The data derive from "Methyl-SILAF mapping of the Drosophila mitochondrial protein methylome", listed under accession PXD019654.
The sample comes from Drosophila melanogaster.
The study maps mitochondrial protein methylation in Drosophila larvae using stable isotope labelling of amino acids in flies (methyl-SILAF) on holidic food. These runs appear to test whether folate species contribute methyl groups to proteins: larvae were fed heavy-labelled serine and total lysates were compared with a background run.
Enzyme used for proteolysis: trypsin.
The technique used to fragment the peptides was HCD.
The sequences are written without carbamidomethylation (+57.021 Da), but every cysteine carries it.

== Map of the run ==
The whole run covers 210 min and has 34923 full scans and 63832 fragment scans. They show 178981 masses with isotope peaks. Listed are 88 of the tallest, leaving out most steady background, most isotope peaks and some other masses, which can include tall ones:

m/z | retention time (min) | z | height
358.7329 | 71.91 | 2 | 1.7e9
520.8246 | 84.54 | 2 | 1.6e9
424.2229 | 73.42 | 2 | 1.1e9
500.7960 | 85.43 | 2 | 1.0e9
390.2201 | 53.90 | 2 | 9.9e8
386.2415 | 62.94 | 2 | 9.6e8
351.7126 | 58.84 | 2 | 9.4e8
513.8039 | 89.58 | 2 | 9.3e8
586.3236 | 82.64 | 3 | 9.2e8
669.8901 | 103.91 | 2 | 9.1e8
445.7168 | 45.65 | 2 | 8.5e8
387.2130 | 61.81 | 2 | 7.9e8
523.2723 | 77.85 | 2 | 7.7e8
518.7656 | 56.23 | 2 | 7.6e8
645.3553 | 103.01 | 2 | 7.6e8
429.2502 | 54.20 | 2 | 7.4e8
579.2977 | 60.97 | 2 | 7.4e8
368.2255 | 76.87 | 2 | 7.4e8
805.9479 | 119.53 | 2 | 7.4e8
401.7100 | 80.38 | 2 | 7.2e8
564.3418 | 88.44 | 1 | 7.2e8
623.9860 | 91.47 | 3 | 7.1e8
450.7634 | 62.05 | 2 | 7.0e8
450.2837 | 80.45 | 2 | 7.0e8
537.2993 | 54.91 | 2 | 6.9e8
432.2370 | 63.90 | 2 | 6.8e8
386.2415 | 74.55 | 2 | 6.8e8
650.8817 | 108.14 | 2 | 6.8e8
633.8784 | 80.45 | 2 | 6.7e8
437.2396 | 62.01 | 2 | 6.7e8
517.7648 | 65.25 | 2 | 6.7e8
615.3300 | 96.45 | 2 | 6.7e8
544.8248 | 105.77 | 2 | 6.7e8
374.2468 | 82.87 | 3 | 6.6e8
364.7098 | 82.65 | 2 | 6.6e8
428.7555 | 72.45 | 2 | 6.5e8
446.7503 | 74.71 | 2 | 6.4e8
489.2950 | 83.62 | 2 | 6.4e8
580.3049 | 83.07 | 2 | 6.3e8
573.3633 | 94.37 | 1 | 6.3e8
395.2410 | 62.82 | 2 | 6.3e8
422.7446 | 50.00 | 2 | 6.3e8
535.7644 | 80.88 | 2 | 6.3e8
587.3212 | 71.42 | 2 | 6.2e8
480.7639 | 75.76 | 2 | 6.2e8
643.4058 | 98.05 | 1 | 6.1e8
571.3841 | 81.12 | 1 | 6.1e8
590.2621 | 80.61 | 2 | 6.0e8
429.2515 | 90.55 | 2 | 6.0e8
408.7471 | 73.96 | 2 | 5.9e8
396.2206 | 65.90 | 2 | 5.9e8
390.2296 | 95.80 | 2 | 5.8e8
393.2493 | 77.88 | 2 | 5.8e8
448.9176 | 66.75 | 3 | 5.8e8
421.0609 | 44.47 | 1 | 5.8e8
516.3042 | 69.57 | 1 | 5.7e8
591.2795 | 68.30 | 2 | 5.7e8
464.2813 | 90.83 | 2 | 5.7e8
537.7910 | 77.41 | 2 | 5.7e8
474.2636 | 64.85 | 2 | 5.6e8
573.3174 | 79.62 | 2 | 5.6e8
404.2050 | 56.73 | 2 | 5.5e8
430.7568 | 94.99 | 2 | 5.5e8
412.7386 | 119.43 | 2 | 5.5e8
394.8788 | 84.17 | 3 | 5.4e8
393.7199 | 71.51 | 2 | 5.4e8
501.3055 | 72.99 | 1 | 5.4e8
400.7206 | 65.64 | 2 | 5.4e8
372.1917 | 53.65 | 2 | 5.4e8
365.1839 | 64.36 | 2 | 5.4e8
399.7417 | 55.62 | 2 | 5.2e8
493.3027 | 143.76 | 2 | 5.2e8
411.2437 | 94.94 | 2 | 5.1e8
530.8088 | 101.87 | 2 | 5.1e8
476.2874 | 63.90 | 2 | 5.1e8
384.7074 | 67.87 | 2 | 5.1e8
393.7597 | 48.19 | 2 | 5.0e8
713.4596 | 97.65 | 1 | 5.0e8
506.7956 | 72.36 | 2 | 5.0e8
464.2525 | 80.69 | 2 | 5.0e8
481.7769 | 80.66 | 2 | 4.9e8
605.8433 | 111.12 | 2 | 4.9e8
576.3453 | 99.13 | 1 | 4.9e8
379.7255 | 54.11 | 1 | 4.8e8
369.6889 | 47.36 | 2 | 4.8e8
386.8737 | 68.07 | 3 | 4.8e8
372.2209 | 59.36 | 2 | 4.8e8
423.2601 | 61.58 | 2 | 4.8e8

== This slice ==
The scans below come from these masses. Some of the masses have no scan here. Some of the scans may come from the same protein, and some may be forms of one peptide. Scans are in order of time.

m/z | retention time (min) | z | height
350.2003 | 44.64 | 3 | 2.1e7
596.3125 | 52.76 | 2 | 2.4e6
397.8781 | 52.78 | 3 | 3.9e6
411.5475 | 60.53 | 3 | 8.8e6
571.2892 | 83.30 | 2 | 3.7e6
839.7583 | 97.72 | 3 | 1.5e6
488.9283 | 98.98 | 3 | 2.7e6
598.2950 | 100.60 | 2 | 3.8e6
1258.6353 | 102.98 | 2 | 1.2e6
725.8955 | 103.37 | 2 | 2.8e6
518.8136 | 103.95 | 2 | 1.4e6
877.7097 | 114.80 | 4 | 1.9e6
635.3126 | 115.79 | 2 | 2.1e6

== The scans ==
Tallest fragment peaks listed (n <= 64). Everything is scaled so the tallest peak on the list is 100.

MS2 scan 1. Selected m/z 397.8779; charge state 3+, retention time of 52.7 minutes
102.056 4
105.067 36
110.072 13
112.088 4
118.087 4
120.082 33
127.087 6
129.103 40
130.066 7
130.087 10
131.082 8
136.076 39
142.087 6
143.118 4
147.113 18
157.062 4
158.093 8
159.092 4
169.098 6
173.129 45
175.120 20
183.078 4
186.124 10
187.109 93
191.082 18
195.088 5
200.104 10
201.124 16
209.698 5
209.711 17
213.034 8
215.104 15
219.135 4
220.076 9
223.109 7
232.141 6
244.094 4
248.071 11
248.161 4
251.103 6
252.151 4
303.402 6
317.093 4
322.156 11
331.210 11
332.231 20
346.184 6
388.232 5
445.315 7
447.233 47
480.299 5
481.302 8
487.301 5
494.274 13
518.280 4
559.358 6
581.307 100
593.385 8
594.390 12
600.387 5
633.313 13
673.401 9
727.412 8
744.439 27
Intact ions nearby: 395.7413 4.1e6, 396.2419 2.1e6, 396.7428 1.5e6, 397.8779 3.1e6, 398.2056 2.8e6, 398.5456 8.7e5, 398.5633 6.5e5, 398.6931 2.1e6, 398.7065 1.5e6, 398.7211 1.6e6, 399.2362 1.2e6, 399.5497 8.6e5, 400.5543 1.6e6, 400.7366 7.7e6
What each peak is:
m/z 147.113: y1
m/z 332.231: y3
m/z 445.315: y4
m/z 559.358: y5
m/z 673.401: y6
m/z 744.439: y7
m/z 248.071: b2
m/z 129.103: y1-H2O
m/z 130.087: y1-NH3
m/z 727.412: y7-NH3
m/z 317.093: b3-H2O
m/z 220.076: a2
Rank 1: SCSLANNIGKK [very likely]
Source protein: Peroxiredoxin-5 (Prx5, Q960M4)

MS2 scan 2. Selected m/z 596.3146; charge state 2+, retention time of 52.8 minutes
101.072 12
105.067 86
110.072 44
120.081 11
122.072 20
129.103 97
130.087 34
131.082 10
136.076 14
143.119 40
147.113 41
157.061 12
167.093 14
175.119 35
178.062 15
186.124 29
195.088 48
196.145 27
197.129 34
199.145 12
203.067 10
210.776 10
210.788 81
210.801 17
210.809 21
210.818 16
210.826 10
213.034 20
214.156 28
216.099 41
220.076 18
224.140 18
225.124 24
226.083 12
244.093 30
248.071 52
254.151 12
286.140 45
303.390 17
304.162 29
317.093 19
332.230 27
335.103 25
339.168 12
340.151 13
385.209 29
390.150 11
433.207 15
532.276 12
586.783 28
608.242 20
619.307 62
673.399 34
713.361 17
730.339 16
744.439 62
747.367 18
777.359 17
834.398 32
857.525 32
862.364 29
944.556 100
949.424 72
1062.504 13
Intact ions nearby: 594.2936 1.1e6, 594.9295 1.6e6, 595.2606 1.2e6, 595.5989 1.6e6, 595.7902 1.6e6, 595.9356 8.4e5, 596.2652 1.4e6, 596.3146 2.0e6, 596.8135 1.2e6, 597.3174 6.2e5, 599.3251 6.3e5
The same neutral mass as scan 1, at another charge and at about the same time. Shared peaks include that scan's b2, y1, y3, y6 and y7.
What each peak is:
m/z 147.113: y1
m/z 332.230: y3
m/z 673.399: y6
m/z 744.439: y7
m/z 857.525: y8
m/z 944.556: y9
m/z 248.071: b2
m/z 335.103: b3
m/z 129.103: y1-H2O
m/z 130.087: y1-NH3
m/z 317.093: b3-H2O
m/z 220.076: a2
Rank 1: SCSLANNIGKK [near certain]
Source protein: Peroxiredoxin-5 (Prx5, Q960M4)

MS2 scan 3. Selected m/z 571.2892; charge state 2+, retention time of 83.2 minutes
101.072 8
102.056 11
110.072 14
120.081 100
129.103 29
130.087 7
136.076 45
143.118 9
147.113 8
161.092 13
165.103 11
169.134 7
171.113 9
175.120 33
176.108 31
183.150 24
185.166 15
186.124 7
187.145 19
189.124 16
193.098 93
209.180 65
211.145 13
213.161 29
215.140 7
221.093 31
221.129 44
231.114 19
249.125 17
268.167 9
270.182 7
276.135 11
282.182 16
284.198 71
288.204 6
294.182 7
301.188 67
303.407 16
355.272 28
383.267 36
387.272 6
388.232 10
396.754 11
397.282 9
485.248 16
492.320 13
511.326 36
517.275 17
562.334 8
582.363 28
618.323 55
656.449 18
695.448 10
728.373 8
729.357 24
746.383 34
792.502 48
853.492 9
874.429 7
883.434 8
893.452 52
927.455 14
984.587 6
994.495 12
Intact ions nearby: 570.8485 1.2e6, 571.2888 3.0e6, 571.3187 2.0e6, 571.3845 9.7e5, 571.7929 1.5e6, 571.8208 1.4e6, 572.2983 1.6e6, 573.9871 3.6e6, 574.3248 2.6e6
What each peak is:
m/z 175.120: y1
m/z 388.232: y3
m/z 517.275: y4
m/z 618.323: y5
m/z 746.383: y6
m/z 893.452: y7
m/z 994.495: y8
m/z 249.125: b2
m/z 728.373: y6-H2O
m/z 729.357: y6-NH3
m/z 231.114: b2-H2O
m/z 221.129: a2
m/z 101.072: imm. Q
m/z 102.056: imm. E
m/z 120.081: imm. F
Rank 1: FTFQTEVNR [near certain]
Source protein: Heat shock protein 83 (Gp93, Q9VAY2)

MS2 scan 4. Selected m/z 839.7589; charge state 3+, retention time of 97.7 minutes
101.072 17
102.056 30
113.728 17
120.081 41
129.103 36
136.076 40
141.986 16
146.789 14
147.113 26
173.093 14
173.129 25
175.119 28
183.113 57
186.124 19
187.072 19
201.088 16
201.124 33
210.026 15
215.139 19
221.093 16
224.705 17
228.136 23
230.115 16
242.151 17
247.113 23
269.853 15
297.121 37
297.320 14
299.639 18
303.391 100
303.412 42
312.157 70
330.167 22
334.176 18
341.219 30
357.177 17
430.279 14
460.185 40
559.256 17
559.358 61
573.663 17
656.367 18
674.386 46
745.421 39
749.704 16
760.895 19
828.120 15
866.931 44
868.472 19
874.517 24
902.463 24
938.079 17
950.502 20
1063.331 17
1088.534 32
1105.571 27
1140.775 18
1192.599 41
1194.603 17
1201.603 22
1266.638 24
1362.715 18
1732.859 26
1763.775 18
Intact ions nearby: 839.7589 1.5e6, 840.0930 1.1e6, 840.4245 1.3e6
What each peak is:
m/z 147.113: y1
m/z 559.358: y5
m/z 674.386: y6
m/z 745.421: y7
m/z 1105.571: y10
m/z 1192.599: y11
m/z 1362.715: y13
m/z 760.895: y15++
m/z 1732.859: y17
m/z 866.931: y17++
m/z 201.124: b2
m/z 330.167: b3
m/z 656.367: b6
m/z 129.103: y1-H2O
m/z 1088.534: y10-NH3
m/z 183.113: b2-H2O
m/z 312.157: b3-H2O
m/z 173.129: a2
m/z 357.177: internal ELN
m/z 102.056: imm. E
Rank 1: VTELNVEPDGTGLSCSLAN(deam)NIGKK [very likely]
Source protein: Peroxiredoxin-5 (Prx5, Q960M4)

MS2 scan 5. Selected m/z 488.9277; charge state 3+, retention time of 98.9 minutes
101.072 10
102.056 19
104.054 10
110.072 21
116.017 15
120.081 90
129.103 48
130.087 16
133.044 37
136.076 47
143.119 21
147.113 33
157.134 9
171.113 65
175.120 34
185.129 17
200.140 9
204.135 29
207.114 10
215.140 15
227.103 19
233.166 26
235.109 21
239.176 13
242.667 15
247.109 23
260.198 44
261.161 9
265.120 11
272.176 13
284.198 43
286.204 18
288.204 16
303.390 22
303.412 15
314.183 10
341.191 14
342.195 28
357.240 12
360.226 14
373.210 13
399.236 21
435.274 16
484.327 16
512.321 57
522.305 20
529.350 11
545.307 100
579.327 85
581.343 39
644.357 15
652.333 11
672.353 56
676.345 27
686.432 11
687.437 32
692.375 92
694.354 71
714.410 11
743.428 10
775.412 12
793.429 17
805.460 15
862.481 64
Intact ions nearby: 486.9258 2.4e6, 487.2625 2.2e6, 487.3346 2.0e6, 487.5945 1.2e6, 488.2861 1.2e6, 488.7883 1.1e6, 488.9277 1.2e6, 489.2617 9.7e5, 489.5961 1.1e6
What each peak is:
m/z 175.120: y1
m/z 288.204: y2
m/z 435.274: y3
m/z 522.305: y4
m/z 579.327: y5
m/z 694.354: y6
m/z 793.429: y7
m/z 676.345: y11++
m/z 399.236: b3
m/z 512.321: b4
m/z 672.353: b5
m/z 775.412: y7-H2O
m/z 484.327: a4
m/z 644.357: a5
m/z 102.056: imm. E
m/z 120.081: imm. F
m/z 133.044: imm. C(cam)
Rank 1: LREICVDGSFLR [near certain]
Source protein: Iron-sulfur cluster assembly 2 homolog, mitochondrial (Dmel\CG13623, Q9VC65)

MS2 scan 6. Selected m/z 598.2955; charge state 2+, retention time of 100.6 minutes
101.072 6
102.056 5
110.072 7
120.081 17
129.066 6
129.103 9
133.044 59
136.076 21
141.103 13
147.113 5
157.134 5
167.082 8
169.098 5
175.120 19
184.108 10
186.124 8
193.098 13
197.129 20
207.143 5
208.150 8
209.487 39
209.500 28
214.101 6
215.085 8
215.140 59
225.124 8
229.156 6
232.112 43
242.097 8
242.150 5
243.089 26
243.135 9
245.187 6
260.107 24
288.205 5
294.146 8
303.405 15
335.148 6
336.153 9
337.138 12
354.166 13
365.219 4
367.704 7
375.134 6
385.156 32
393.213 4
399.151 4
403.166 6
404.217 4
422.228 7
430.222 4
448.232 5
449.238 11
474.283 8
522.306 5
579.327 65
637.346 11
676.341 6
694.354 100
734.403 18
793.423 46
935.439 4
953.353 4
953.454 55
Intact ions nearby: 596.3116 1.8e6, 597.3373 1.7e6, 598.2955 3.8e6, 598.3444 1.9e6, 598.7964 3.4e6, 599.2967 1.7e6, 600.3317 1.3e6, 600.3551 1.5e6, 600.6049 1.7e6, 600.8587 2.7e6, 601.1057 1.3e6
Compared with scan 5, the neutral mass is about 269.18 Da lighter. Recurring here: that scan's y1, y2, y4, y5, y6 and y7. Moved by the same mass: scan 5's b4 to 243.135 (b2 here), b5 to 403.166 (b3 here).
What each peak is:
m/z 175.120: y1
m/z 288.205: y2
m/z 522.306: y4
m/z 579.327: y5
m/z 694.354: y6
m/z 793.423: y7
m/z 953.454: y8
m/z 243.135: b2
m/z 403.166: b3
m/z 676.341: y6-H2O
m/z 935.439: y8-H2O
m/z 225.124: b2-H2O
m/z 385.156: b3-H2O
m/z 102.056: a1
m/z 215.140: a2
m/z 232.112: internal CV-CO
m/z 260.107: internal CV
m/z 375.134: internal CVD
m/z 120.081: imm. F
m/z 133.044: imm. C(cam)
Rank 1: EICVDGSFLR [near certain]
Source protein: Iron-sulfur cluster assembly 2 homolog, mitochondrial (Dmel\CG13623, Q9VC65)

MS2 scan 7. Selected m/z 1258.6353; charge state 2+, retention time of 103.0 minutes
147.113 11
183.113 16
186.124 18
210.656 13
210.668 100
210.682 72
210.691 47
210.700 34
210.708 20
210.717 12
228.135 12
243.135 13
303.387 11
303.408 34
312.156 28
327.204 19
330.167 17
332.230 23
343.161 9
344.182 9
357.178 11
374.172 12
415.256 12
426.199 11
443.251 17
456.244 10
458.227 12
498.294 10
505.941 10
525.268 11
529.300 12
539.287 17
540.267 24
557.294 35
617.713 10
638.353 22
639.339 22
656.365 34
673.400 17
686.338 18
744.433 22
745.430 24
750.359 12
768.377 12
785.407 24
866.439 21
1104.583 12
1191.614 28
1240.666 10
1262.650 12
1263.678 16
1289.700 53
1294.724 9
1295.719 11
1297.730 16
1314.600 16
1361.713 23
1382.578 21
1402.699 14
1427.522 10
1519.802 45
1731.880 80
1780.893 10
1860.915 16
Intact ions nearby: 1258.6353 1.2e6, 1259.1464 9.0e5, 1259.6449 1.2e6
Relative to scan 4, this peptide measures about 1.00 Da lighter. The peaks in common include scan 4's b3, b6 and y1. Moved by the same mass: scan 4's y6 to 673.400, y7 to 744.433, y10 to 1104.583, y11 to 1191.614, y13 to 1361.713.
What each peak is:
m/z 147.113: y1
m/z 332.230: y3
m/z 673.400: y6
m/z 744.433: y7
m/z 1104.583: y10
m/z 1191.614: y11
m/z 1361.713: y13
m/z 1519.802: y15
m/z 1731.880: y17
m/z 866.439: y17++
m/z 1860.915: y18
m/z 330.167: b3
m/z 443.251: b4
m/z 557.294: b5
m/z 656.365: b6
m/z 785.407: b7
m/z 183.113: b2-H2O
m/z 312.156: b3-H2O
m/z 539.287: b5-H2O
m/z 540.267: b5-NH3
m/z 638.353: b6-H2O
m/z 639.339: b6-NH3
m/z 768.377: b7-NH3
m/z 415.256: a4
m/z 529.300: a5
m/z 186.124: internal GK
m/z 228.135: internal LN
m/z 243.135: internal EL
m/z 327.204: internal LNV
m/z 343.161: internal NVE
m/z 344.182: internal TEL
m/z 357.178: internal ELN
m/z 456.244: internal ELNV
m/z 458.227: internal TELN
Rank 1: VTELNVEPDGTGLSCSLANNIGKK [very likely]
Source protein: Peroxiredoxin-5 (Prx5, Q960M4)

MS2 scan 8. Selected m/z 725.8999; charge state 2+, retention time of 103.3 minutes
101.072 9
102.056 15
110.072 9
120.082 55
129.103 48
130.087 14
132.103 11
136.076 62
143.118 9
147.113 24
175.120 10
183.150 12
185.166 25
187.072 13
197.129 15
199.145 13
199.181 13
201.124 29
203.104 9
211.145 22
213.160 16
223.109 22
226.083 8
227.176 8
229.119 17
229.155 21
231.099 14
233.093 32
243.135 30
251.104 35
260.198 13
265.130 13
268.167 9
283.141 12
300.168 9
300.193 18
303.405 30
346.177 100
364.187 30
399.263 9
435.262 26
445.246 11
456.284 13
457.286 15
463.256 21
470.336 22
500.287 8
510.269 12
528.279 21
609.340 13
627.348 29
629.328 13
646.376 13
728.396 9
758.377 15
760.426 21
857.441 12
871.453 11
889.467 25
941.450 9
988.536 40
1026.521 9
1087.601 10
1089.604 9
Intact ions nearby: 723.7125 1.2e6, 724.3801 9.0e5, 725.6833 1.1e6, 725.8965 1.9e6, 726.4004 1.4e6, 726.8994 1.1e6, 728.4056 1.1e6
What each peak is:
m/z 132.103: y1
m/z 646.376: y6
m/z 760.426: y7
m/z 889.467: y8
m/z 988.536: y9
m/z 1087.601: y10
m/z 251.104: b2
m/z 364.187: b3
m/z 463.256: b4
m/z 1089.604: b10
m/z 243.135: y2-H2O
m/z 871.453: y8-H2O
m/z 233.093: b2-H2O
m/z 346.177: b3-H2O
m/z 445.246: b4-H2O
m/z 223.109: a2
m/z 435.262: a4
m/z 300.168: internal NGK
m/z 300.193: internal SLV
m/z 399.263: internal SLVV
m/z 102.056: imm. E
m/z 136.076: imm. Y
Rank 1: YSLVVENGKVTEL [near certain]
Source protein: Peroxiredoxin-5 (Prx5, Q960M4)

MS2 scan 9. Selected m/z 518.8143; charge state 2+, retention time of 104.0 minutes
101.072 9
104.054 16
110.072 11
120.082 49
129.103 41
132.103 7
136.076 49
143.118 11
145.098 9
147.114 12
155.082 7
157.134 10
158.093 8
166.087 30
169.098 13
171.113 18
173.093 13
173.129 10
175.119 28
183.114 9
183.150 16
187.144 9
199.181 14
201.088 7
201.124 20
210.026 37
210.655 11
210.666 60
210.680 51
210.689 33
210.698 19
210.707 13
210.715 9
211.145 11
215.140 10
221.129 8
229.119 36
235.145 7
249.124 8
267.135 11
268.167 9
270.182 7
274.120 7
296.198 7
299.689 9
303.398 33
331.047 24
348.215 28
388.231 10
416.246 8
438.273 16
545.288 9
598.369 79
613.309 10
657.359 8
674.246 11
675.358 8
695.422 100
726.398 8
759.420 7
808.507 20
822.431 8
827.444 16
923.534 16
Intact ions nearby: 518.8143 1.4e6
What each peak is:
m/z 175.119: y1
m/z 388.231: y4
m/z 598.369: y6
m/z 299.689: y6++
m/z 695.422: y7
m/z 348.215: y7++
m/z 808.507: y8
m/z 923.534: y9
m/z 229.119: b2
m/z 158.093: y1-NH3
m/z 201.124: a2
m/z 268.167: internal PLG
Rank 1: IDLPPLGGVR [near certain]
Source protein: Peroxiredoxin-5 (Prx5, Q960M4)

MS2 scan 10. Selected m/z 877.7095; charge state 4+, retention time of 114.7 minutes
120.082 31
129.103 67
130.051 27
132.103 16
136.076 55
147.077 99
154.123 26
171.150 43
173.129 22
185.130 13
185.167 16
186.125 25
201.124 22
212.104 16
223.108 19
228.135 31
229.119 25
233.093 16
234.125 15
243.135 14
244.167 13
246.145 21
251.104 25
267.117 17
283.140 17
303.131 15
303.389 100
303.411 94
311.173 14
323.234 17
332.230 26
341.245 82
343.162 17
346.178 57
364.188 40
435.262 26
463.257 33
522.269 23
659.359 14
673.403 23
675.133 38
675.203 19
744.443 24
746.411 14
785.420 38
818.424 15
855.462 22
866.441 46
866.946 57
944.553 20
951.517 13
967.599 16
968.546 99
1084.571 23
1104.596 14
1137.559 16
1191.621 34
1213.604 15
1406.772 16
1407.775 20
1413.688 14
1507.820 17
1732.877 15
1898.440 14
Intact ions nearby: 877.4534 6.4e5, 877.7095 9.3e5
What each peak is:
m/z 332.230: y3
m/z 673.403: y6
m/z 744.443: y7
m/z 944.553: y9
m/z 1104.596: y10
m/z 1191.621: y11
m/z 866.441: y17++
m/z 251.104: b2
m/z 364.188: b3
m/z 463.257: b4
m/z 129.103: y1-H2O
m/z 233.093: b2-H2O
m/z 346.178: b3-H2O
m/z 223.108: a2
m/z 435.262: a4
m/z 343.162: internal VEN
m/z 136.076: imm. Y
m/z 866.946: y17++ 13C
Rank 1: YSLVVENGKVTELNVEPDGTGLSCSLANNIGKK isolated at M+2 [likely] or YSLVVEN(deam)GKVTELNVEPDGTGLSCSLANNIGKK isolated at M+1 [long shot]
Deamidation and a 13C precursor both add about 1 Da.
Source protein: Peroxiredoxin-5 (Prx5, Q960M4)

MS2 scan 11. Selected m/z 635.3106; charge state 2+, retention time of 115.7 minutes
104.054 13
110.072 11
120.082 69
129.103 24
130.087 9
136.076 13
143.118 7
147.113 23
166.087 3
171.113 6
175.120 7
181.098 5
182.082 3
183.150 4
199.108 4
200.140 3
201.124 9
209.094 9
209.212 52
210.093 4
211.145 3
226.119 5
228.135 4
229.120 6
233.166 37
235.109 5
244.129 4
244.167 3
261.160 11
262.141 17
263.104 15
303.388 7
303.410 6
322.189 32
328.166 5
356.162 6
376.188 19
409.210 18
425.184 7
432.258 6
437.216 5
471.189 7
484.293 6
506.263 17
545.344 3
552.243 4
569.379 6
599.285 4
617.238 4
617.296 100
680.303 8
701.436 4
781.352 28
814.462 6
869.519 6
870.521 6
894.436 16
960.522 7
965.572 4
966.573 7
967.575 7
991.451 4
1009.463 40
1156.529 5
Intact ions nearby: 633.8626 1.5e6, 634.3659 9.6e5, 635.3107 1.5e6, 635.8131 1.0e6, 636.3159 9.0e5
What each peak is:
m/z 175.120: y1
m/z 322.189: y2
m/z 437.216: y3
m/z 552.243: y4
m/z 680.303: y5
m/z 781.352: y6
m/z 894.436: y7
m/z 1009.463: y8
m/z 1156.529: y9
m/z 261.160: b2
m/z 376.188: b3
m/z 991.451: y8-H2O
m/z 233.166: a2
m/z 120.082: imm. F
Rank 1: LFDLTQDDFR [near certain]
Source protein: Chitinase-like protein Idgf3 (Idgf3, Q8MLZ7)

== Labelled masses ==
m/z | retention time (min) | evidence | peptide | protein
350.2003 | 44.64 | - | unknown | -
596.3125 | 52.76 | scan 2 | SCSLANNIGKK | Prx5
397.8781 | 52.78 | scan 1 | SCSLANNIGKK | Prx5
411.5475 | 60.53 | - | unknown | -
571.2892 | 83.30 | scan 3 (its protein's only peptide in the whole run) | FTFQTEVNR | Gp93 (rests on one peptide)
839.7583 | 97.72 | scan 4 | VTELNVEPDGTGLSCSLAN(deam)NIGKK | Prx5
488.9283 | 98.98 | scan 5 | LREICVDGSFLR | Iron-sulfur cluster assembly 2 homolog, mitochondrial (Q9VC65)
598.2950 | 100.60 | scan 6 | EICVDGSFLR | Iron-sulfur cluster assembly 2 homolog, mitochondrial (Q9VC65)
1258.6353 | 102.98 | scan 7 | VTELNVEPDGTGLSCSLANNIGKK | Prx5
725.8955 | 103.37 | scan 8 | YSLVVENGKVTEL | Prx5
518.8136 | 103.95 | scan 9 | IDLPPLGGVR | Prx5
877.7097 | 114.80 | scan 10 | YSLVVENGKVTELNVEPDGTGLSCSLANNIGKK isolated at M+2 (uncertain) | Prx5
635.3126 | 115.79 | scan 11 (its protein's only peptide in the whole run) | LFDLTQDDFR | Idgf3 (rests on one peptide)

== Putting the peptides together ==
- Scans 1, 2, 4, 7, 8, 9 and 10: 5 peptides of Peroxiredoxin-5 (Prx5, Q960M4). These scans cover residues 145-154 and 158-190 of its 190 residues.
- Scans 5 and 6: 2 peptides of Iron-sulfur cluster assembly 2 homolog, mitochondrial (Dmel\CG13623, Q9VC65). These scans cover residues 45-56 of its 139 residues.